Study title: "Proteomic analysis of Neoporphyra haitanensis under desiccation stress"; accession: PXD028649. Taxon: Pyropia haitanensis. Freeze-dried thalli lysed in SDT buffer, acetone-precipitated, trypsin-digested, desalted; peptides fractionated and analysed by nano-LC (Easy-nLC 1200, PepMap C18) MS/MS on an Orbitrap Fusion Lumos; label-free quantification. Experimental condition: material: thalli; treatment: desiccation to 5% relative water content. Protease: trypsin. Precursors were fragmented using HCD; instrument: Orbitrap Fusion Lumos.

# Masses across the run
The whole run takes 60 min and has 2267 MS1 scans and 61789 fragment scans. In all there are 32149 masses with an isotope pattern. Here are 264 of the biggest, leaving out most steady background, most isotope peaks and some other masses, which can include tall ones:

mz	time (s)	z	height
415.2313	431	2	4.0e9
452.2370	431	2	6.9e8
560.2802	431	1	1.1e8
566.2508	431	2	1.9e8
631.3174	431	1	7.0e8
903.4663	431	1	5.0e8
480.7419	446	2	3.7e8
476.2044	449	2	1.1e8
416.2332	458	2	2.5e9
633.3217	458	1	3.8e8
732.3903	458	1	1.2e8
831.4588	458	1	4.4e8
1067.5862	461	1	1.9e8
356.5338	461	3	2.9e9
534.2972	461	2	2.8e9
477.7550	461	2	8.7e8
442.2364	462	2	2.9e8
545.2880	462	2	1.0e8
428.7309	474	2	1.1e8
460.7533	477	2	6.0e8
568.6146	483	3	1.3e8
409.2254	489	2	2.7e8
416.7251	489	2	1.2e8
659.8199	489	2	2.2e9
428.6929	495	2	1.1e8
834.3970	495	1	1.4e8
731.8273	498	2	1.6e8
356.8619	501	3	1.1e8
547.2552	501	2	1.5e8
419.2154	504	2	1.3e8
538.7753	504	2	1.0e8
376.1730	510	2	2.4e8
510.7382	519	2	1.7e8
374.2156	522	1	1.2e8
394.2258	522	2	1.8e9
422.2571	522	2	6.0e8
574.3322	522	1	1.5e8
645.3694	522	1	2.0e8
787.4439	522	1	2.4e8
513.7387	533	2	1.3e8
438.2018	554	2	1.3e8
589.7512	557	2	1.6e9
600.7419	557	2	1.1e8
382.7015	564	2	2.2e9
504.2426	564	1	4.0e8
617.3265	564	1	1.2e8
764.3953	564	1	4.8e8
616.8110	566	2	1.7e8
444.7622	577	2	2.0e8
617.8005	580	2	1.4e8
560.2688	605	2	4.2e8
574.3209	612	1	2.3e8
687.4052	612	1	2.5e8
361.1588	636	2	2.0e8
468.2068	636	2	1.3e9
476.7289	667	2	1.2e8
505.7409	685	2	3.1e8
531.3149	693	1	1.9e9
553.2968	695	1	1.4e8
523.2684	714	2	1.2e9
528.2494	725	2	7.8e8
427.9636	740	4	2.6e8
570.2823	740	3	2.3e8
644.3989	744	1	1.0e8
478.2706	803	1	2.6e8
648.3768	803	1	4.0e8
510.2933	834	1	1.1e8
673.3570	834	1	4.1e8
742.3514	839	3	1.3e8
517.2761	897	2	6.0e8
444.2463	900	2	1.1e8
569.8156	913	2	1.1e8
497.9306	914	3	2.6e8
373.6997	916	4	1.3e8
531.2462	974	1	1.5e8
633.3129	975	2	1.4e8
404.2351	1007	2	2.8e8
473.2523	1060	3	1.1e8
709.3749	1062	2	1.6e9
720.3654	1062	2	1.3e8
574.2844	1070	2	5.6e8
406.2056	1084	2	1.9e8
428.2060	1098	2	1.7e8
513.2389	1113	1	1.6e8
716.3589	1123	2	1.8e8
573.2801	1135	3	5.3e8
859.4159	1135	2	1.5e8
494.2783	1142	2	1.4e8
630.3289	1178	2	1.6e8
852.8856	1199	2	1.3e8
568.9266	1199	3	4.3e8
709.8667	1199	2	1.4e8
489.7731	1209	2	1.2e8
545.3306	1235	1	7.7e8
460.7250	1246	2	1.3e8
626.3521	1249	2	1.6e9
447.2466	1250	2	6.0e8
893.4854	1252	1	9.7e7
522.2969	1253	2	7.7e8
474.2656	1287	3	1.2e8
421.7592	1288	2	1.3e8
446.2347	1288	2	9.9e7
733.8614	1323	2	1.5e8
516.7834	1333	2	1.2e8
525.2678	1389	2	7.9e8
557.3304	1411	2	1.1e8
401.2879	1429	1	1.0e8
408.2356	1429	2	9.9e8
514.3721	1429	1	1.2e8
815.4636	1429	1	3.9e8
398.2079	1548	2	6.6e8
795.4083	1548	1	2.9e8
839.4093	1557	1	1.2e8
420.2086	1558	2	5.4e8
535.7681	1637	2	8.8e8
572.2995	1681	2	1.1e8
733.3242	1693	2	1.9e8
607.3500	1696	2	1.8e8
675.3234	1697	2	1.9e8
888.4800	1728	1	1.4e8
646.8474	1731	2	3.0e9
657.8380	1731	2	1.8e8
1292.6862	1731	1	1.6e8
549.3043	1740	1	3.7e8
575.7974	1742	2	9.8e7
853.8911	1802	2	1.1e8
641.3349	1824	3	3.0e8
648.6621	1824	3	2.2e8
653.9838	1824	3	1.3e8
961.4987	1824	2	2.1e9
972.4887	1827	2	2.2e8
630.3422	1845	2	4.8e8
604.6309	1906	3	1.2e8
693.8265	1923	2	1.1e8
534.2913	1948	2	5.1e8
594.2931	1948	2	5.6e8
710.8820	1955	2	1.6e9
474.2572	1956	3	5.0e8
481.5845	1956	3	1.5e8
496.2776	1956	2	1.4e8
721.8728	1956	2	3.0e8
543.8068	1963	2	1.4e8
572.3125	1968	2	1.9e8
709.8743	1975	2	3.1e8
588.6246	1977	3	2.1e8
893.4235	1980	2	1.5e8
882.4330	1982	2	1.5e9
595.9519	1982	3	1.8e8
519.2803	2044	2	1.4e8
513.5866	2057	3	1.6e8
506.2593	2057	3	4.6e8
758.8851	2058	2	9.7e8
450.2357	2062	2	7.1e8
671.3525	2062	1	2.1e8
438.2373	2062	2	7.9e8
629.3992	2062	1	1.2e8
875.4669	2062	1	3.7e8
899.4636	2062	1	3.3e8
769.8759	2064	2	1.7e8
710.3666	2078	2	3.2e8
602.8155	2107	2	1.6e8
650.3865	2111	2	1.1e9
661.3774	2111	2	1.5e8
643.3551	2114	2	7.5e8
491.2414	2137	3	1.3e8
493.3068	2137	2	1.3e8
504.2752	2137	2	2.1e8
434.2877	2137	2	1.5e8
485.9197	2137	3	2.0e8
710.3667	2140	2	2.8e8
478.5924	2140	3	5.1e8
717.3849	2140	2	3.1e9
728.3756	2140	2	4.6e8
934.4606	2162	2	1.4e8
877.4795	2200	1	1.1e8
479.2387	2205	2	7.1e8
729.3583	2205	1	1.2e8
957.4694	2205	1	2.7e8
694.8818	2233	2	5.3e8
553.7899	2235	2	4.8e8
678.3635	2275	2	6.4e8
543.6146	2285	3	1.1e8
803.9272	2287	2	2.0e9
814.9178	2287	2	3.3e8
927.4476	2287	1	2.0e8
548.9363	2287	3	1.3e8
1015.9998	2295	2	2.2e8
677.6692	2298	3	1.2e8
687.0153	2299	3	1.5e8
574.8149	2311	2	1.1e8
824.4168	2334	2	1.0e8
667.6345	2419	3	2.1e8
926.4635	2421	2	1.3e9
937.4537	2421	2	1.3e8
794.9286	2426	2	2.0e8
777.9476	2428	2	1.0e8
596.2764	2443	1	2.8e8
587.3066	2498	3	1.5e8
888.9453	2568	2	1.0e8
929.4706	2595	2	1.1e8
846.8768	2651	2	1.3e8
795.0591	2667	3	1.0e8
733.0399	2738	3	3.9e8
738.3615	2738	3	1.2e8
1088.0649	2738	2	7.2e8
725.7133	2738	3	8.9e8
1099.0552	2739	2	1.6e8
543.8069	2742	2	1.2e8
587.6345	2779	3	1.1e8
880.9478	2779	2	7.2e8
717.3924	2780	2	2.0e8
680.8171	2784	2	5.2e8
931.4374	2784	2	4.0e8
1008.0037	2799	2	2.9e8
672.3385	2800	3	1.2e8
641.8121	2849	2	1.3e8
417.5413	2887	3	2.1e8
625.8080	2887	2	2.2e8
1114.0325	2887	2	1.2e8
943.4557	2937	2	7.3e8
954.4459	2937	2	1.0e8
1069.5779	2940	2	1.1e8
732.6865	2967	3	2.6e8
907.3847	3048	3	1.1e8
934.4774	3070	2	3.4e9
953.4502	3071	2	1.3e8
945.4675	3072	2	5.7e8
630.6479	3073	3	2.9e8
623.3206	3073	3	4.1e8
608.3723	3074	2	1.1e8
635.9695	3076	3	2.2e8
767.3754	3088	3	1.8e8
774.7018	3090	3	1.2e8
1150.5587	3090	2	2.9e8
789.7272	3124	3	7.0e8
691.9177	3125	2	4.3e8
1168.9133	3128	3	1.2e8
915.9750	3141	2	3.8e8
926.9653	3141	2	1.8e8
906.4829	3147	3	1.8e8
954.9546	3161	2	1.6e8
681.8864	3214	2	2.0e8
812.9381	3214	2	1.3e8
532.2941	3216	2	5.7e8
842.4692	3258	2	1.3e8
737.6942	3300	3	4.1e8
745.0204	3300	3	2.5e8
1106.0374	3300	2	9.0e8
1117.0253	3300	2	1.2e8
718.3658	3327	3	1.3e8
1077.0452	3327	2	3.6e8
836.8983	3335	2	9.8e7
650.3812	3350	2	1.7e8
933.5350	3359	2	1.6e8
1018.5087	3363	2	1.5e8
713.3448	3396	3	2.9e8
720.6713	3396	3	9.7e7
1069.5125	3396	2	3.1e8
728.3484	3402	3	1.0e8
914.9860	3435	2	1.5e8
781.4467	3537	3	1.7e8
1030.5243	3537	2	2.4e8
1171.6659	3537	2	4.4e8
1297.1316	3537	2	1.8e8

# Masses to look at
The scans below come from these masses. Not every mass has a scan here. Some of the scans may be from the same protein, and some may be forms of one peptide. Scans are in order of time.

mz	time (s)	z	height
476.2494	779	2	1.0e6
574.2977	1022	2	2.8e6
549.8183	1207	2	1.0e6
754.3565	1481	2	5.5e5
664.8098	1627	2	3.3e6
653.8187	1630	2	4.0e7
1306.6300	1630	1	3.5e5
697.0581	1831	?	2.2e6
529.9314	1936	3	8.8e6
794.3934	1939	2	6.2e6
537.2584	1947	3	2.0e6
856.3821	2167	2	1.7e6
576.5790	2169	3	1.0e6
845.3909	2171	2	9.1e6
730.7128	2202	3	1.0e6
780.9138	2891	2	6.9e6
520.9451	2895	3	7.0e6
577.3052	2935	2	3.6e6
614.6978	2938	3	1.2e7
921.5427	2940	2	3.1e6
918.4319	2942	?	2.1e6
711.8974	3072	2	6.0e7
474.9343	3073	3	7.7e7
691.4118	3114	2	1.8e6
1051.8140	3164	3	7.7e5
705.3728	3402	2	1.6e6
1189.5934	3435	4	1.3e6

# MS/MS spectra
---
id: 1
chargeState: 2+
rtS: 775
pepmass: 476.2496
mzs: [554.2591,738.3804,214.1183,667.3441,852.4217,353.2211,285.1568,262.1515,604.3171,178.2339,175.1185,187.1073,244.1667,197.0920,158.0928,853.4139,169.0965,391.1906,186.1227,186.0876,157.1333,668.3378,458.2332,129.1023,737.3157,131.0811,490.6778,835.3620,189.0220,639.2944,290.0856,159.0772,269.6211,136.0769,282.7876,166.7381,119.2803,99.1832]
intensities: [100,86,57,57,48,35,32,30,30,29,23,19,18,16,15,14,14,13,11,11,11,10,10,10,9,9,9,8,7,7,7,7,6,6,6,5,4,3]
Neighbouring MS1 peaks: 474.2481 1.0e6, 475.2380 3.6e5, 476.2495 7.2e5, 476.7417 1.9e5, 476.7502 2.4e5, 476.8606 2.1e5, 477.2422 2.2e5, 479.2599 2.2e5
Candidate: VNAIYESR
Chance of being right: 99%
Protein: Uncharacterized protein (I4F81_006401, A0ACC3C211, Pyropia yezoensis)
Ion assignments: 175.1185 y1+; 262.1515 y2+; 391.1906 y3+; 554.2591 y4+; 667.3441 y5+; 738.3804 y6+; 852.4217 y7+; 214.1183 b2+; 285.1568 b3+; 158.0928 y1-NH3+; 197.0920 b2-NH3+; 186.1227 a2+; 186.0876 int. NA; 136.0769 imm Y

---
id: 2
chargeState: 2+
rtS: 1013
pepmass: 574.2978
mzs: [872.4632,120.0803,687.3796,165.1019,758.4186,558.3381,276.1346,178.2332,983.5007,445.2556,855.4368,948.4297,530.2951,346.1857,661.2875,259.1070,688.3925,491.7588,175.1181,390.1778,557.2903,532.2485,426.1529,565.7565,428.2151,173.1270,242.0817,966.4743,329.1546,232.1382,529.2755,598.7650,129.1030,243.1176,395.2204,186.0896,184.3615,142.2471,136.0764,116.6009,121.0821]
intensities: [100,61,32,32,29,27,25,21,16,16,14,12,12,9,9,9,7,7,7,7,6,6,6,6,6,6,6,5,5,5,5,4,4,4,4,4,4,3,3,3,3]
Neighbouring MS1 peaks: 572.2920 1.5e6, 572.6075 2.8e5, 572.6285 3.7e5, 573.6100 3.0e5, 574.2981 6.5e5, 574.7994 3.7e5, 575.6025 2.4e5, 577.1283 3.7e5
Candidate: FQNAELVNGR
Chance of being right: 99%
Protein: Light-harvesting protein (J9V789, Pyropia yezoensis)
Ion assignments: 175.1181 y1+; 232.1382 y2+; 346.1857 y3+; 445.2556 y4+; 558.3381 y5+; 687.3796 y6+; 758.4186 y7+; 872.4632 y8+; 276.1346 b2+; 390.1778 b3+; 329.1546 y3-NH3+; 855.4368 y8-NH3+; 428.2151 y8-NH3++; 983.5007 y9-NH3+; 491.7588 y9-H2O++; 259.1070 b2-NH3+; 186.0896 int. NA; 120.0803 imm F; 121.0821 imm F 13C

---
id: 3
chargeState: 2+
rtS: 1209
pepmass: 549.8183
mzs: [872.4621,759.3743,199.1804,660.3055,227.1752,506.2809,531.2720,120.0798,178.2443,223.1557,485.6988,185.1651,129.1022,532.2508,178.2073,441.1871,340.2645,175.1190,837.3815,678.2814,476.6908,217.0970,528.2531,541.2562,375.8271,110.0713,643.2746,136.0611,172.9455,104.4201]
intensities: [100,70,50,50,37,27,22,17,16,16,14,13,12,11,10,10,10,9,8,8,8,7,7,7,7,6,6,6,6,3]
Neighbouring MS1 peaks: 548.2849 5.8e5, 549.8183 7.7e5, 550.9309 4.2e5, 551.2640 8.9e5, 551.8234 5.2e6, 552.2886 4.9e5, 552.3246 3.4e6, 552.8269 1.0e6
Candidate: LIIVENNQR
Chance of being right: 99%
Protein: Na+-ATPase (PyKPA2, I4DSP4, Pyropia yezoensis)
Ion assignments: 175.1190 y1+; 660.3055 y5+; 759.3743 y6+; 872.4621 y7+; 227.1752 b2+; 643.2746 y5-NH3+; 199.1804 a2+

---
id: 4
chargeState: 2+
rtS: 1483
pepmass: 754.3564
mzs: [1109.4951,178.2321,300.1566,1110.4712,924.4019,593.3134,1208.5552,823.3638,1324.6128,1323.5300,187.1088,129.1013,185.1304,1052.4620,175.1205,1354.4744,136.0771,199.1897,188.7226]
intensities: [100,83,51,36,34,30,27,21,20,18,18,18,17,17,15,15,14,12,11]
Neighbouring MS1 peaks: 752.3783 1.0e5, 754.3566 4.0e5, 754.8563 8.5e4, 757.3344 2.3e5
Candidate: IADVGQTDDFEAAR
Chance of being right: 99%
Protein: Uncharacterized protein (I4F81_006401, A0ACC3C211, Pyropia yezoensis)
Ion assignments: 175.1205 y1+; 593.3134 y5+; 823.3638 y7+; 924.4019 y8+; 1052.4620 y9+; 1109.4951 y10+; 1208.5552 y11+; 185.1304 b2+; 300.1566 b3+

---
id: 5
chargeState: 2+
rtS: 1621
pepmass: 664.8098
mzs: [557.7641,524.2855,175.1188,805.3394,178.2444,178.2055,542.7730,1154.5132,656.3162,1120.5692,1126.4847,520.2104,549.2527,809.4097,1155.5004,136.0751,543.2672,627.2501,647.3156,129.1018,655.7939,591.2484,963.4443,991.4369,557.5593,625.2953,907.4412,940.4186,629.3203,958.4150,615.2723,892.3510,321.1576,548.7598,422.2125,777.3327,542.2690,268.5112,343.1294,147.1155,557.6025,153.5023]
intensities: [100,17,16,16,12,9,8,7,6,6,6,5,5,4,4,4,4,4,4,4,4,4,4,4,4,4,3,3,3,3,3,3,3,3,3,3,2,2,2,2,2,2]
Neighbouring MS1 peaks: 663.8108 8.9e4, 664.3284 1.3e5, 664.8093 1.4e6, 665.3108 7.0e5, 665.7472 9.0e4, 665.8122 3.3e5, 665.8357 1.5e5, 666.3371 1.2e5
Candidate: VDGPEGIDSVYR plus a sodium ion in place of a proton (+21.982 Da), site not determined
Chance of being right: 90%
Protein: Uncharacterized protein (I4F81_000591, A0ACC3BJJ8, Pyropia yezoensis)
Ion assignments: 175.1188 y1+; 524.2855 y4+; 809.4097 y7+; 615.2723 y11++; 520.2104 b5+; 805.3394 b8+; 892.3510 b9+; 991.4369 b10+; 1154.5132 b11+; 321.1576 y2-NH3+; 963.4443 a10+; 655.7939 p-H2O++; 136.0751 imm Y

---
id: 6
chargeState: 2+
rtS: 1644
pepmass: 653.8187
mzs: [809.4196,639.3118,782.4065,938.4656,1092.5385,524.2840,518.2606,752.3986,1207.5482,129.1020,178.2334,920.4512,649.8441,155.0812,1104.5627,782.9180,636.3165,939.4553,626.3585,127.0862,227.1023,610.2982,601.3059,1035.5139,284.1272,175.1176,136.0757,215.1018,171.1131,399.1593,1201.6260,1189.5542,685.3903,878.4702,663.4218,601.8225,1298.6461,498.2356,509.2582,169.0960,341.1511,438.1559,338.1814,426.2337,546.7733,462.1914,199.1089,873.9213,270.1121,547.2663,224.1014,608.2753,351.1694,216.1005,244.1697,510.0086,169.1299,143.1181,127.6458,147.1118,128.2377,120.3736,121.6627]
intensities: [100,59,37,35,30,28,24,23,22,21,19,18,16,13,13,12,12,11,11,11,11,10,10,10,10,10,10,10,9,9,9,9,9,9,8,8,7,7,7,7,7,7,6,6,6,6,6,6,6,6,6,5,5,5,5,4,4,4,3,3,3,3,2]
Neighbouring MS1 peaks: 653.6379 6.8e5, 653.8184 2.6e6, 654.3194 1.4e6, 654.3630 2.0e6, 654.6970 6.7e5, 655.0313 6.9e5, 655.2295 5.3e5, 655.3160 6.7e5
Compared with scan 5, this peptide measures about 21.98 Da lighter. The peaks in common include scan 5's y1+, y4+ and y7+.
Candidate: VDGPEGIDSVYR
Chance of being right: 99%
Protein: Uncharacterized protein (I4F81_000591, A0ACC3BJJ8, Pyropia yezoensis)
Ion assignments: 175.1176 y1+; 338.1814 y2+; 524.2840 y4+; 639.3118 y5+; 752.3986 y6+; 809.4196 y7+; 938.4656 y8+; 1035.5139 y9+; 518.2606 y9++; 1092.5385 y10+; 546.7733 y10++; 1207.5482 y11+; 215.1018 b2+; 920.4512 y8-H2O+; 509.2582 y9-H2O++; 1189.5542 y11-H2O+; 351.1694 b4-H2O+; 127.0862 int. GP-CO; 143.1181 int. GI-CO; 155.0812 int. GP; 171.1131 int. GI; 199.1089 int. PE-CO; 227.1023 int. PE; 284.1272 int. GPE; 136.0757 imm Y

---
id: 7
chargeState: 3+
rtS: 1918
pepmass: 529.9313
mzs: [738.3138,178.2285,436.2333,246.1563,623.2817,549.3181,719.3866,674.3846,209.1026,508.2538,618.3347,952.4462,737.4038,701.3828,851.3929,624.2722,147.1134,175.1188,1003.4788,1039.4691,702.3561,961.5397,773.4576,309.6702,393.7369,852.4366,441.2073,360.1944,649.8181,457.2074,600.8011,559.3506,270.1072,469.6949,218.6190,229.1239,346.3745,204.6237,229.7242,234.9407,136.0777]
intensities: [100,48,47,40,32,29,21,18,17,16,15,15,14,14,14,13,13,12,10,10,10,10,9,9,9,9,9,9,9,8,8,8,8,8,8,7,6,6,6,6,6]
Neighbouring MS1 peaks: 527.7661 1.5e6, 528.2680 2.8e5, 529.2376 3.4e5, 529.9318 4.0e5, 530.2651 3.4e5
Candidate: HAVQLSTIDDFDAR
Chance of being right: 99%
Protein: Uncharacterized protein (I4F81_000591, A0ACC3BJJ8, Pyropia yezoensis)
Ion assignments: 175.1188 y1+; 246.1563 y2+; 508.2538 y4+; 623.2817 y5+; 738.3138 y6+; 851.3929 y7+; 952.4462 y8+; 1039.4691 y9+; 209.1026 b2+; 436.2333 b4+; 218.6190 b4++; 549.3181 b5+; 737.4038 b7+; 618.3347 b6-H2O+; 309.6702 b6-H2O++; 719.3866 b7-H2O+; 360.1944 b7-H2O++

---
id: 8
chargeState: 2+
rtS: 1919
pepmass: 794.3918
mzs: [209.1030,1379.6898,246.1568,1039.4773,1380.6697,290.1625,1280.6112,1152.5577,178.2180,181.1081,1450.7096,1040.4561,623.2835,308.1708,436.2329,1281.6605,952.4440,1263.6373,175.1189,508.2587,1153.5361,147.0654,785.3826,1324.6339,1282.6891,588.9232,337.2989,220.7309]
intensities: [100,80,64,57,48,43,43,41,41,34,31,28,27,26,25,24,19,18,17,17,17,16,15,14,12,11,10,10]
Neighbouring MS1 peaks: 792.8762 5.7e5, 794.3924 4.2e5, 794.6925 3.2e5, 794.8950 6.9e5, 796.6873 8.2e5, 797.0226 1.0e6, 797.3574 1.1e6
Same neutral mass as scan 7, in a different charge state and at about the same time. Shared peaks include scan 7's b2+, b4+, y1+, y2+, y4+, y5+, y8+ and y9+.
Candidate: HAVQLSTIDDFDAR
Chance of being right: 99%
Protein: Uncharacterized protein (I4F81_000591, A0ACC3BJJ8, Pyropia yezoensis)
Ion assignments: 175.1189 y1+; 246.1568 y2+; 508.2587 y4+; 623.2835 y5+; 952.4440 y8+; 1039.4773 y9+; 1152.5577 y10+; 1280.6112 y11+; 1379.6898 y12+; 1450.7096 y13+; 209.1030 b2+; 308.1708 b3+; 436.2329 b4+; 290.1625 b3-H2O+; 1324.6339 b12-H2O+; 181.1081 a2+; 785.3826 p-H2O++

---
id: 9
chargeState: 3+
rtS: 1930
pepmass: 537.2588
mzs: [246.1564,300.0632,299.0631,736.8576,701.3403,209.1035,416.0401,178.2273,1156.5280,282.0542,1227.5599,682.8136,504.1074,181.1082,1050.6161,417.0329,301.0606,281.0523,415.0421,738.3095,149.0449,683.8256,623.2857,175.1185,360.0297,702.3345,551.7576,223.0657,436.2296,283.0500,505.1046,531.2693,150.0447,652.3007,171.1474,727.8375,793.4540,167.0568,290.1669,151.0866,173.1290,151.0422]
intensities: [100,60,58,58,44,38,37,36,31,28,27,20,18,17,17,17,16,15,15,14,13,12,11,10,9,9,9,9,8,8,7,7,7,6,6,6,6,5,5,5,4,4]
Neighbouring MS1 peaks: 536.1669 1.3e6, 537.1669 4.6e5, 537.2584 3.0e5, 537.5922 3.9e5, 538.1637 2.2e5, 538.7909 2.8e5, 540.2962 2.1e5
Relative to scan 7, the neutral mass is about 21.98 Da heavier. The peaks in common include that scan's b2+, b4+, y1+, y2+ and y5+.
Candidate: HAVQLSTIDDFDAR with a sodium ion in place of a proton (+21.982 Da); the site is not settled
Chance of being right: 90%
Protein: Uncharacterized protein (I4F81_000591, A0ACC3BJJ8, Pyropia yezoensis)
Ion assignments: 175.1185 y1+; 246.1564 y2+; 623.2857 y5+; 701.3403 y12++; 736.8576 y13++; 209.1035 b2+; 436.2296 b4+; 551.7576 b10++; 682.8136 b12++; 1156.5280 y10-H2O+; 727.8375 y13-H2O++; 290.1669 b3-H2O+; 181.1082 a2+

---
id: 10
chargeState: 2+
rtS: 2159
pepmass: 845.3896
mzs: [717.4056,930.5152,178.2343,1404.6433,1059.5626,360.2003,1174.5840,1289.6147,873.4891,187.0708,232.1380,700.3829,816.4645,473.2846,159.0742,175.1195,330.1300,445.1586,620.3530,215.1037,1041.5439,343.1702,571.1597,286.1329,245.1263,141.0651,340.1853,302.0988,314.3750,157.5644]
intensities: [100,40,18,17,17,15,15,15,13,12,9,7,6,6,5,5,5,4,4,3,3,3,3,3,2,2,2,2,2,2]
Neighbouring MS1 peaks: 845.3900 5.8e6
Candidate: GEVDDDEGGVPFLQGR
Chance of being right: 99%
Protein: Uncharacterized protein (I4F81_010283, A0ACC3CD80, Pyropia yezoensis)
Ion assignments: 175.1195 y1+; 232.1380 y2+; 360.2003 y3+; 473.2846 y4+; 620.3530 y5+; 717.4056 y6+; 816.4645 y7+; 873.4891 y8+; 930.5152 y9+; 1059.5626 y10+; 1174.5840 y11+; 1289.6147 y12+; 1404.6433 y13+; 187.0708 b2+; 343.1702 y3-NH3+; 700.3829 y6-NH3+; 1041.5439 y10-H2O+; 159.0742 a2+; 215.1037 int. VD; 302.0988 int. DEG; 330.1300 int. VDD; 445.1586 int. VDDD

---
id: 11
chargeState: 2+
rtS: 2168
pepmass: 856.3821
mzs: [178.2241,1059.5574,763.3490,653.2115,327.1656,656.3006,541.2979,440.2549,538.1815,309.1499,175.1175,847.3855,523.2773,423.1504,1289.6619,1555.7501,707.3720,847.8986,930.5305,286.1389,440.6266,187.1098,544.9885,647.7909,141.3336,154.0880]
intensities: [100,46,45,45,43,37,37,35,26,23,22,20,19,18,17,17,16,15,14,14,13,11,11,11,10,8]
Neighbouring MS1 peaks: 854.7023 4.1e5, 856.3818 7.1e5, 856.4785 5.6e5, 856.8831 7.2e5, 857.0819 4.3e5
Candidate: GEVDDDEGGVPFLQGR with a sodium ion in place of a proton (+21.982 Da) (unlocalised)
Chance of being right: 40%
Protein: Uncharacterized protein (I4F81_010283, A0ACC3CD80, Pyropia yezoensis), if the peptide is right
Ion assignments: 175.1175 y1+; 930.5305 y9+; 1059.5574 y10+; 763.3490 y14++; 286.1389 b3+; 423.1504 b4+; 538.1815 b5+; 653.2115 b6+; 847.3855 p-H2O++

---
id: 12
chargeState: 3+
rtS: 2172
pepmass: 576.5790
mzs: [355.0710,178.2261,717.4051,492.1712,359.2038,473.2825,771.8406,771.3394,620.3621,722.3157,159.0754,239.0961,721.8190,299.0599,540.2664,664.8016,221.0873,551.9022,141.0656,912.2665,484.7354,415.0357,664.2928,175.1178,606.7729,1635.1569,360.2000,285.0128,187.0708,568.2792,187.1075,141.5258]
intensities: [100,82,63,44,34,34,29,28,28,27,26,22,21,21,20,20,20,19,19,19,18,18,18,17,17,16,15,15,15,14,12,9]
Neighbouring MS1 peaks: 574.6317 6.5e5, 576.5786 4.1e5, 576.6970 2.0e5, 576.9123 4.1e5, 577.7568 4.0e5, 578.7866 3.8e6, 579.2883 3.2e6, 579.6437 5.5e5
Compared with scan 10, the neutral mass is about 37.95 Da heavier. Recurring here: scan 10's b2+, y1+, y3+, y4+, y5+ and y6+.
Candidate: GEVDDDEGGVPFLQGR and a calcium ion in place of two protons (+37.947 Da), position not fixed by the fragments
Chance of being right: 90%
Protein: Uncharacterized protein (I4F81_010283, A0ACC3CD80, Pyropia yezoensis)
Ion assignments: 175.1178 y1+; 360.2000 y3+; 473.2825 y4+; 620.3621 y5+; 717.4051 y6+; 359.2038 y6++; 606.7729 y11++; 664.2928 y12++; 771.3394 y14++; 187.0708 b2+; 912.2665 b9+; 159.0754 a2+; 771.8406 y14++ 13C

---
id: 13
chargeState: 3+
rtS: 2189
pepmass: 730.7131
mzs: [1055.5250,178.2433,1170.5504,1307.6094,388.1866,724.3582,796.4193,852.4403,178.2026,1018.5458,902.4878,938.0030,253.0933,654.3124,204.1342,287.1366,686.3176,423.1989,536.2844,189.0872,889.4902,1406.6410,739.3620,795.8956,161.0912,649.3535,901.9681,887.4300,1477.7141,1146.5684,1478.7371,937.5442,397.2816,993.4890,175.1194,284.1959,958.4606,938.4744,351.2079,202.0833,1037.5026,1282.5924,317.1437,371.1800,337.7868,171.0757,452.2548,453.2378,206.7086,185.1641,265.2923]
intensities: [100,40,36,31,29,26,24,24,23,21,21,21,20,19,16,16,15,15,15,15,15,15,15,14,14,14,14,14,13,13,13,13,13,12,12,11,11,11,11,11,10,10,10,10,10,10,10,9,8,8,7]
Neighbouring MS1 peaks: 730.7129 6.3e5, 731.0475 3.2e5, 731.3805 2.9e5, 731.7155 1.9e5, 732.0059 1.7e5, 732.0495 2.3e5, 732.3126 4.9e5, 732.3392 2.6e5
Candidate: TSQAVIIAVHDPAYSGGATFGK
Chance of being right: 99%
Protein: Uncharacterized protein (I4F81_010283, A0ACC3CD80, Pyropia yezoensis)
Ion assignments: 204.1342 y2+; 351.2079 y3+; 452.2548 y4+; 724.3582 y8+; 887.4300 y9+; 958.4606 y10+; 1055.5250 y11+; 1170.5504 y12+; 1307.6094 y13+; 654.3124 y13++; 1477.7141 y15+; 739.3620 y15++; 795.8956 y16++; 852.4403 y17++; 901.9681 y18++; 189.0872 b2+; 317.1437 b3+; 388.1866 b4+; 1037.5026 y11-H2O+; 171.0757 b2-H2O+; 161.0912 a2+; 202.0833 int. SGG; 253.0933 int. HD; 284.1959 int. AVI; 287.1366 int. SQA; 397.2816 int. AVII; 423.1989 int. AVHD

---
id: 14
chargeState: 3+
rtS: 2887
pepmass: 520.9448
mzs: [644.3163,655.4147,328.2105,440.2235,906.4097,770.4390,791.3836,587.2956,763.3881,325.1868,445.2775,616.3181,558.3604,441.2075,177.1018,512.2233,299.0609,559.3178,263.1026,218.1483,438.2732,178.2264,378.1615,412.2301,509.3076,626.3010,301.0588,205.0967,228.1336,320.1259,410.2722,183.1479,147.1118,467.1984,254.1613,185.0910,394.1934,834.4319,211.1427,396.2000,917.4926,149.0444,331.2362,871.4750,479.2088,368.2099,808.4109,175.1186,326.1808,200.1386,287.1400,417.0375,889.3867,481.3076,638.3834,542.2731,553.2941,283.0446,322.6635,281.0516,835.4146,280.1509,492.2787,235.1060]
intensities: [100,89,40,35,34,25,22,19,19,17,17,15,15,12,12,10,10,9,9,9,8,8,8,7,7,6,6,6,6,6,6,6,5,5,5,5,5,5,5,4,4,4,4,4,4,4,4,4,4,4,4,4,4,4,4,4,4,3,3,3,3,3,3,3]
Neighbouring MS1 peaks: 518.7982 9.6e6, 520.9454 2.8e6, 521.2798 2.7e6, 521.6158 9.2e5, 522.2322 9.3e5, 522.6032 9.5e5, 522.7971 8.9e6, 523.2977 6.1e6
Candidate: RPGEFGFDPLNLAK
Chance of being right: 99%
Protein: Light-harvesting protein (J9V789, Pyropia yezoensis)
Ion assignments: 147.1118 y1+; 218.1483 y2+; 331.2362 y3+; 445.2775 y4+; 558.3604 y5+; 655.4147 y6+; 328.2105 y6++; 770.4390 y7+; 254.1613 b2+; 440.2235 b4+; 587.2956 b5+; 644.3163 b6+; 322.6635 b6++; 791.3836 b7+; 396.2000 b7++; 906.4097 b8+; 200.1386 y2-H2O+; 638.3834 y6-NH3+; 626.3010 b6-H2O+; 889.3867 b8-NH3+; 412.2301 a4+; 616.3181 a6+; 763.3881 a7+; 177.1018 int. FG-CO; 183.1479 int. PL-CO; 205.0967 int. FG; 211.1427 int. PL; 228.1336 int. LN; 235.1060 int. FD-CO; 263.1026 int. FD; 320.1259 int. GFD; 325.1868 int. PLN; 438.2732 int. PLNL; 509.3076 int. PLNLA

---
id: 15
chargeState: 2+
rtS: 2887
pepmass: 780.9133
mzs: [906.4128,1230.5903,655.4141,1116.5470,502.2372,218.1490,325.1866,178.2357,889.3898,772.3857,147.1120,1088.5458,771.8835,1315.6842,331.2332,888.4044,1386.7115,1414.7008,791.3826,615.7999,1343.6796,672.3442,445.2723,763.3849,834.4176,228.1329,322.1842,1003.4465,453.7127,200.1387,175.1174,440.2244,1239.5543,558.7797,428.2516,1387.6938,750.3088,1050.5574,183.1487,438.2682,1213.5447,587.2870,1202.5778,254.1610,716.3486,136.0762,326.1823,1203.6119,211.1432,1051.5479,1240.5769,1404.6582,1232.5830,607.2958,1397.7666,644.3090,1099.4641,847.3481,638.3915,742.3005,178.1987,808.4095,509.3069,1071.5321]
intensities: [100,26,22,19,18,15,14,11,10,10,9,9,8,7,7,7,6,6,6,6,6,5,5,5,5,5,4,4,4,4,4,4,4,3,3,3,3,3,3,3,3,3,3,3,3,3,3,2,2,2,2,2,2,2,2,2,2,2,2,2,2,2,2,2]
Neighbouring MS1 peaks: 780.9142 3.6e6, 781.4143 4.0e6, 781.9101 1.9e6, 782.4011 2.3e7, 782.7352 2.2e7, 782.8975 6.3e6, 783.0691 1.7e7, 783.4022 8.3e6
The same neutral mass as scan 14, in a different charge state and at about the same time. The peaks in common include that scan's b6+, b7+, b8+, y1+, y2+, y3+, y4+ and y6+.
Candidate: RPGEFGFDPLNLAK
Chance of being right: 99%
Protein: Light-harvesting protein (J9V789, Pyropia yezoensis)
Ion assignments: 147.1120 y1+; 218.1490 y2+; 331.2332 y3+; 445.2723 y4+; 655.4141 y6+; 254.1610 b2+; 440.2244 b4+; 587.2870 b5+; 644.3090 b6+; 791.3826 b7+; 906.4128 b8+; 453.7127 b8++; 1003.4465 b9+; 502.2372 b9++; 1116.5470 b10+; 558.7797 b10++; 1230.5903 b11+; 615.7999 b11++; 1343.6796 b12+; 672.3442 b12++; 1414.7008 b13+; 200.1387 y2-H2O+; 428.2516 y4-NH3+; 638.3915 y6-NH3+; 1386.7115 y13-H2O+; 1387.6938 y13-NH3+; 888.4044 b8-H2O+; 889.3898 b8-NH3+; 1213.5447 b11-NH3+; 607.2958 b11-NH3++; 763.3849 a7+; 1088.5458 a10+; 1315.6842 a12+; 772.3857 p-NH3++; 183.1487 int. PL-CO; 211.1432 int. PL; 228.1329 int. LN; 325.1866 int. PLN; 438.2682 int. PLNL; 509.3069 int. PLNLA

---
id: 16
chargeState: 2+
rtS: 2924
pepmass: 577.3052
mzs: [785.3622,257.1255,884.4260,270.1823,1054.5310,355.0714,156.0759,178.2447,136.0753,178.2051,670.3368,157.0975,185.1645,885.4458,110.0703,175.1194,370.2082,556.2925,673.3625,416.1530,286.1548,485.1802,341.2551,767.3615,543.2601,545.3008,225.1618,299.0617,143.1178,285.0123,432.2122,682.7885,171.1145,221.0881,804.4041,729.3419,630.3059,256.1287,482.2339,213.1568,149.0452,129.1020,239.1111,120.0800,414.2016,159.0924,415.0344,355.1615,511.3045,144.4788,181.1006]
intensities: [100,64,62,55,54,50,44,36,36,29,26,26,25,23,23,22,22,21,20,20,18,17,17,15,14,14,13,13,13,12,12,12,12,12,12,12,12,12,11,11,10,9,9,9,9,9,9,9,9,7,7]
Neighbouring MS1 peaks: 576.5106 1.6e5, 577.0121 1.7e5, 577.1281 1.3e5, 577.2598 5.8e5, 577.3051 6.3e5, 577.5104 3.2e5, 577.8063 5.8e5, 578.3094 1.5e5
Candidate: VGLVDNWLTH
Chance of being right: 99%
Protein: Uncharacterized protein (I4F81_000591, A0ACC3BJJ8, Pyropia yezoensis)
Ion assignments: 156.0759 y1+; 257.1255 y2+; 370.2082 y3+; 556.2925 y4+; 670.3368 y5+; 785.3622 y6+; 884.4260 y7+; 1054.5310 y9+; 157.0975 b2+; 270.1823 b3+; 239.1111 y2-H2O+; 767.3615 b7-NH3+; 129.1020 a2+; 143.1178 int. GL-CO; 171.1145 int. GL; 110.0703 imm H; 159.0924 imm W

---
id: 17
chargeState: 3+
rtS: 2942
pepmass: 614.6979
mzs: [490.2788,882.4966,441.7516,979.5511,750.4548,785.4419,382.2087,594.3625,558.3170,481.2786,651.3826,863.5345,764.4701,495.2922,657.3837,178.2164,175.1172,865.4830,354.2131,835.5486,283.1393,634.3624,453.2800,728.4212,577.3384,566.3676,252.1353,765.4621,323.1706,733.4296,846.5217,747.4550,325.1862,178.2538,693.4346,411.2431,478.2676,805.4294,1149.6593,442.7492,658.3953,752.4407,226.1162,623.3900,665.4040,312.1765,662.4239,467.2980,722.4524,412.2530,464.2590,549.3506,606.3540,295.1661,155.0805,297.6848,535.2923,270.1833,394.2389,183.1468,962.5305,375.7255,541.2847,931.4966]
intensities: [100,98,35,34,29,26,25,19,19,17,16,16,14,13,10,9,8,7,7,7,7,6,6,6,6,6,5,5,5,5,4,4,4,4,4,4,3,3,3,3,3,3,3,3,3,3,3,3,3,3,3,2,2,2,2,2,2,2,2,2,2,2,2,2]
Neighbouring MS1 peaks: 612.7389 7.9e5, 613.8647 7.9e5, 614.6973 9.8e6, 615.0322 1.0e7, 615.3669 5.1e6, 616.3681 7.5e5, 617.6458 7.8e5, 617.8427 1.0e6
Candidate: VPANVIVGLPPGAVFVHR
Chance of being right: 98%
Protein: Uncharacterized protein (I4F81_000591, A0ACC3BJJ8, Pyropia yezoensis)
Ion assignments: 175.1172 y1+; 312.1765 y2+; 411.2431 y3+; 558.3170 y4+; 657.3837 y5+; 728.4212 y6+; 785.4419 y7+; 882.4966 y8+; 441.7516 y8++; 979.5511 y9+; 490.2788 y9++; 1149.6593 y11+; 382.2087 b4+; 481.2786 b5+; 594.3625 b6+; 693.4346 b7+; 750.4548 b8+; 863.5345 b9+; 541.2847 y4-NH3+; 962.5305 y9-NH3+; 577.3384 b6-NH3+; 733.4296 b8-NH3+; 354.2131 a4+; 453.2800 a5+; 566.3676 a6+; 722.4524 a8+; 155.0805 int. PG; 252.1353 int. PPG; 270.1833 int. IVG; 283.1393 int. PAN; 323.1706 int. PPGA; 325.1862 int. PGAV; 495.2922 int. PANVI

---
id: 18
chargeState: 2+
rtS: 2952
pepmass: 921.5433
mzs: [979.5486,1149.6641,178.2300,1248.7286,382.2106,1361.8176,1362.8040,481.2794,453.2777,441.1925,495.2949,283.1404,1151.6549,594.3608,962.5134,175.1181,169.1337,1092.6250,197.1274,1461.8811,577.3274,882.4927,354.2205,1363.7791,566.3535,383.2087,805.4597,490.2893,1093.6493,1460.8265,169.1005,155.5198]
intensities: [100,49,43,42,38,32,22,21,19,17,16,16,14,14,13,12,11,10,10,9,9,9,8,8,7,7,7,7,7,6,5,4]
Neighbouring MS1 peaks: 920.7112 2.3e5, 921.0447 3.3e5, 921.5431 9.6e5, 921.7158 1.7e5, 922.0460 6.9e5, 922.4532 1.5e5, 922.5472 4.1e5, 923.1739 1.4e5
Same neutral mass as scan 17, in a different charge state and at about the same time. Recurring here: scan 17's b4+, b5+, b6+, y1+, y8+, y9+ and y11+.
Candidate: VPANVIVGLPPGAVFVHR
Chance of being right: 99%
Protein: Uncharacterized protein (I4F81_000591, A0ACC3BJJ8, Pyropia yezoensis)
Ion assignments: 175.1181 y1+; 882.4927 y8+; 979.5486 y9+; 1092.6250 y10+; 1149.6641 y11+; 1248.7286 y12+; 1361.8176 y13+; 197.1274 b2+; 382.2106 b4+; 481.2794 b5+; 594.3608 b6+; 962.5134 y9-NH3+; 577.3274 b6-NH3+; 169.1337 a2+; 283.1404 int. PAN; 495.2949 int. PANVI

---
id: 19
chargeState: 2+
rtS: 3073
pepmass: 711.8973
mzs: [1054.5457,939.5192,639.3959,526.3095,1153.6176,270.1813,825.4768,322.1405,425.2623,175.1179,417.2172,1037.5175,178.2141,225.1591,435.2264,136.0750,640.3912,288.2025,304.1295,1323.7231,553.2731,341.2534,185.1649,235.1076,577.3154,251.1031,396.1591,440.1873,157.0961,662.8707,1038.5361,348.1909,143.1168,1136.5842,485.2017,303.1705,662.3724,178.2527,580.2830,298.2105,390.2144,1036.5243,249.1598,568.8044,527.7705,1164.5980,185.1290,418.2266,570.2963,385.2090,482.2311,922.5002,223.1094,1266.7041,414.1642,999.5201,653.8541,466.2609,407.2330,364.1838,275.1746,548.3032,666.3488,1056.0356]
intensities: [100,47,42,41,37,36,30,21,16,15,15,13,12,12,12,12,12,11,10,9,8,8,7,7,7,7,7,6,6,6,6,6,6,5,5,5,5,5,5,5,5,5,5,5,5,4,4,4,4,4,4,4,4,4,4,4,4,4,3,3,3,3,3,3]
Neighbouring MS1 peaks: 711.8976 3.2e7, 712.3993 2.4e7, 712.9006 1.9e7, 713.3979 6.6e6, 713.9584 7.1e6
Compared with scan 16, the neutral mass is about 269.18 Da heavier. Shared peaks include that scan's b2+ and b3+. Moved by the same mass: scan 16's y1+ to 425.2623 (y3+ here), y2+ to 526.3095 (y4+ here), y3+ to 639.3959 (y5+ here), y4+ to 825.4768 (y6+ here), y5+ to 939.5192 (y7+ here).
Candidate: VGLVDNWLTHIR
Chance of being right: 99%
Protein: Uncharacterized protein (I4F81_000591, A0ACC3BJJ8, Pyropia yezoensis)
Ion assignments: 175.1179 y1+; 288.2025 y2+; 425.2623 y3+; 526.3095 y4+; 639.3959 y5+; 825.4768 y6+; 939.5192 y7+; 1054.5457 y8+; 527.7705 y8++; 1153.6176 y9+; 577.3154 y9++; 1266.7041 y10+; 1323.7231 y11+; 662.3724 y11++; 157.0961 b2+; 270.1813 b3+; 922.5002 y7-NH3+; 1036.5243 y8-H2O+; 1037.5175 y8-NH3+; 1136.5842 y9-NH3+; 568.8044 y9-NH3++; 653.8541 y11-NH3++; 466.2609 b5-H2O+; 385.2090 int. GLVD; 662.8707 y11++ 13C

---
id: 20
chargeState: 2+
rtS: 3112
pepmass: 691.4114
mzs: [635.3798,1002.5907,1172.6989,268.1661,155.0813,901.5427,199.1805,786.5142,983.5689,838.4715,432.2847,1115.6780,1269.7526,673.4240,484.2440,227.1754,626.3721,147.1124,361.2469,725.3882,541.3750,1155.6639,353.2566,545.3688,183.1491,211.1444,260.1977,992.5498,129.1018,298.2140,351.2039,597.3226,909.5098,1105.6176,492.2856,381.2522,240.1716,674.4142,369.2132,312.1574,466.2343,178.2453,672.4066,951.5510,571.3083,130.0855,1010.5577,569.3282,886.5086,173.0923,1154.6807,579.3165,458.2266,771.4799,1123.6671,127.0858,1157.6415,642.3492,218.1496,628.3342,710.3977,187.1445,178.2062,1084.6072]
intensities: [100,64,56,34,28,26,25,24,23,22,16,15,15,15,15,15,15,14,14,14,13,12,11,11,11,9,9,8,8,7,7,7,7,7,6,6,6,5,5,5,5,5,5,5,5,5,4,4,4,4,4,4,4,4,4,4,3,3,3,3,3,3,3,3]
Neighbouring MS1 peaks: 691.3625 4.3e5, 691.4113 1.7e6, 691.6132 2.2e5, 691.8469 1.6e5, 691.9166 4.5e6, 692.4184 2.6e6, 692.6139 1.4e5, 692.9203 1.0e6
Candidate: LIATPDVMPLIAK
Chance of being right: 99%
Protein: Large ribosomal subunit protein uL1c (rpl1, M9PRT8, Pyropia haitanensis)
Ion assignments: 147.1124 y1+; 218.1496 y2+; 541.3750 y5+; 672.4066 y6+; 771.4799 y7+; 886.5086 y8+; 983.5689 y9+; 492.2856 y9++; 1084.6072 y10+; 1155.6639 y11+; 227.1754 b2+; 298.2140 b3+; 710.3977 b7+; 129.1018 y1-H2O+; 130.0855 y1-NH3+; 569.3282 y11-H2O++; 381.2522 b4-H2O+; 199.1805 a2+
Probable co-eluting peptide: IPGLTDLQIATLK/2 at m/z 691.92, with 211.1444 b2+; 260.1977 y2+; 268.1661 b3+; 361.2469 y3+; 432.2847 y4+; 545.3688 y5+; 597.3226 b6+; 673.4240 y6+; 786.5142 y7+; 838.4715 b8+; 951.5510 b9+

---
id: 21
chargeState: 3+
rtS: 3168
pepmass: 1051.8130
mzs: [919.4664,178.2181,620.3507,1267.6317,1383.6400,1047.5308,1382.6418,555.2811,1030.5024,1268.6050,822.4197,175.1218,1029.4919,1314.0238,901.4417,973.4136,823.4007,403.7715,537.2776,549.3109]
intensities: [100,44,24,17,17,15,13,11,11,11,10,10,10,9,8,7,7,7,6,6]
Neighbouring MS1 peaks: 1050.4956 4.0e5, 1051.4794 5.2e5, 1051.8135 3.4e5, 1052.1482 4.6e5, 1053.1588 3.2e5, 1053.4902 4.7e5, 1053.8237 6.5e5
Candidate: SSPTSLYSADLSSMENVDGYQPSDAGGFIR as its M+2 isotope
Chance of being right: 90%
Protein: Uncharacterized protein (I4F81_006401, A0ACC3C211, Pyropia yezoensis)
Ion assignments: 175.1218 y1+; 549.3109 y5+; 620.3507 y6+; 822.4197 y8+; 919.4664 y9+; 1047.5308 y10+; 1267.6317 y12+; 1382.6418 y13+; 823.4007 b8+; 901.4417 y9-H2O+; 1029.4919 y10-H2O+; 1030.5024 y10-NH3+; 555.2811 b6-H2O+; 1383.6400 y13+ 13C

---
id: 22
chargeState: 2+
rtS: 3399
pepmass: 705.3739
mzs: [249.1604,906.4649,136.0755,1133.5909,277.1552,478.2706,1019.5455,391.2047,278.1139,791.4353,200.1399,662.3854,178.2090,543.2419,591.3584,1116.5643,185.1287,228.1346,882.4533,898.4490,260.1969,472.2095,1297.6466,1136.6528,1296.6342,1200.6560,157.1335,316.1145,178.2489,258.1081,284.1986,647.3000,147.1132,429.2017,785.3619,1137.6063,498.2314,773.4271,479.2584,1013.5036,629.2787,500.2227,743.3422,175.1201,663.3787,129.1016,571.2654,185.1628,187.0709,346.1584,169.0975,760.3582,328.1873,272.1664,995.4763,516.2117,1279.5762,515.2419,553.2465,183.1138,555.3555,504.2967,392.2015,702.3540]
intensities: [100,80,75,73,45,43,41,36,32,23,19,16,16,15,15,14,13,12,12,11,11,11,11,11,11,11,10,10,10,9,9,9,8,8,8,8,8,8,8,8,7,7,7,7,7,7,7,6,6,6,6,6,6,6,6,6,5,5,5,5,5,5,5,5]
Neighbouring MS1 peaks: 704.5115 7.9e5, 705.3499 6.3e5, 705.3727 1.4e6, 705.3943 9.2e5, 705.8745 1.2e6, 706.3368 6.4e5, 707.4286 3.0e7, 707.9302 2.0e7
Candidate: LYNIDEAISMLK
Chance of being right: 99%
Protein: Large ribosomal subunit protein uL1c (rpl1, M9PRT8, Pyropia haitanensis)
Ion assignments: 147.1132 y1+; 260.1969 y2+; 478.2706 y4+; 591.3584 y5+; 662.3854 y6+; 791.4353 y7+; 906.4649 y8+; 1019.5455 y9+; 1133.5909 y10+; 277.1552 b2+; 129.1016 y1-H2O+; 773.4271 y7-H2O+; 1116.5643 y10-NH3+; 249.1604 a2+; 157.1335 int. AI-CO; 185.1287 int. AI; 200.1399 int. NI-CO; 228.1346 int. NI; 278.1139 int. YN; 316.1145 int. DEA; 429.2017 int. IDEA; 136.0755 imm Y

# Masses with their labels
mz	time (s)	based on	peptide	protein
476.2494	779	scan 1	VNAIYESR	Uncharacterized protein (A0ACC3C211)
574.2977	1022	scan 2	FQNAELVNGR	Light-harvesting protein (J9V789)
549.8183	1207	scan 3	LIIVENNQR	PyKPA2
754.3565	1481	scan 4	IADVGQTDDFEAAR	Uncharacterized protein (A0ACC3C211)
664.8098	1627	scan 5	VDGPEGIDSVYR with a sodium ion in place of a proton (+21.982 Da); the site is not settled	Uncharacterized protein (A0ACC3BJJ8)
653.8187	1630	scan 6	VDGPEGIDSVYR	Uncharacterized protein (A0ACC3BJJ8)
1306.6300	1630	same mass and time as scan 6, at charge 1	VDGPEGIDSVYR	Uncharacterized protein (A0ACC3BJJ8)
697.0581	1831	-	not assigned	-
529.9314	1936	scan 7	HAVQLSTIDDFDAR	Uncharacterized protein (A0ACC3BJJ8)
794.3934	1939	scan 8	HAVQLSTIDDFDAR	Uncharacterized protein (A0ACC3BJJ8)
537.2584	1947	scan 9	HAVQLSTIDDFDAR plus a sodium ion in place of a proton (+21.982 Da), site not determined	Uncharacterized protein (A0ACC3BJJ8)
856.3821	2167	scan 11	GEVDDDEGGVPFLQGR and a sodium ion in place of a proton (+21.982 Da), position not fixed by the fragments (only a guess)	Uncharacterized protein (A0ACC3CD80), if the peptide is right
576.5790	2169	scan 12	GEVDDDEGGVPFLQGR plus a calcium ion in place of two protons (+37.947 Da), site not determined	Uncharacterized protein (A0ACC3CD80)
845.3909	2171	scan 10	GEVDDDEGGVPFLQGR	Uncharacterized protein (A0ACC3CD80)
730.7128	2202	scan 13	TSQAVIIAVHDPAYSGGATFGK	Uncharacterized protein (A0ACC3CD80)
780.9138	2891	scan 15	RPGEFGFDPLNLAK	Light-harvesting protein (J9V789)
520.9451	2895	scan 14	RPGEFGFDPLNLAK	Light-harvesting protein (J9V789)
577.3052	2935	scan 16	VGLVDNWLTH	Uncharacterized protein (A0ACC3BJJ8)
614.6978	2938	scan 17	VPANVIVGLPPGAVFVHR	Uncharacterized protein (A0ACC3BJJ8)
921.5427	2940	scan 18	VPANVIVGLPPGAVFVHR	Uncharacterized protein (A0ACC3BJJ8)
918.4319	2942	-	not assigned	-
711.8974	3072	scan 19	VGLVDNWLTHIR	Uncharacterized protein (A0ACC3BJJ8)
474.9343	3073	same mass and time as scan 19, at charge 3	VGLVDNWLTHIR	Uncharacterized protein (A0ACC3BJJ8)
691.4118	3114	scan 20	LIATPDVMPLIAK	rpl1
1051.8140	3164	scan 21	SSPTSLYSADLSSMENVDGYQPSDAGGFIR as its M+2 isotope	Uncharacterized protein (A0ACC3C211)
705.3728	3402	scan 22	LYNIDEAISMLK	rpl1
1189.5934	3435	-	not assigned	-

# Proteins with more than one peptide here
- Scans 1, 4 and 21: 3 peptides of Uncharacterized protein (I4F81_006401, A0ACC3C211, Pyropia yezoensis). These scans cover residues 57-70, 101-108 and 386-415 of its 461 residues.
- Scans 2, 14 and 15: 2 peptides of Light-harvesting protein (J9V789, Pyropia yezoensis). These scans cover residues 155-168 and 176-185 of its 216 residues.
- Scans 5, 6, 7, 8, 9, 16, 17, 18 and 19: 5 peptides of Uncharacterized protein (I4F81_000591, A0ACC3BJJ8, Pyropia yezoensis). These scans cover residues 98-115, 164-175, 181-194 and 247-258 of its 274 residues.
- Scans 10, 12 and 13: 2 peptides of Uncharacterized protein (I4F81_010283, A0ACC3CD80, Pyropia yezoensis). These scans cover residues 74-89 and 105-126 of its 143 residues. Scan 11 may belong here too.
- Scans 20 and 22: 2 peptides of Large ribosomal subunit protein uL1c (rpl1, M9PRT8, Pyropia haitanensis). These scans cover residues 19-30 and 113-125 of its 229 residues.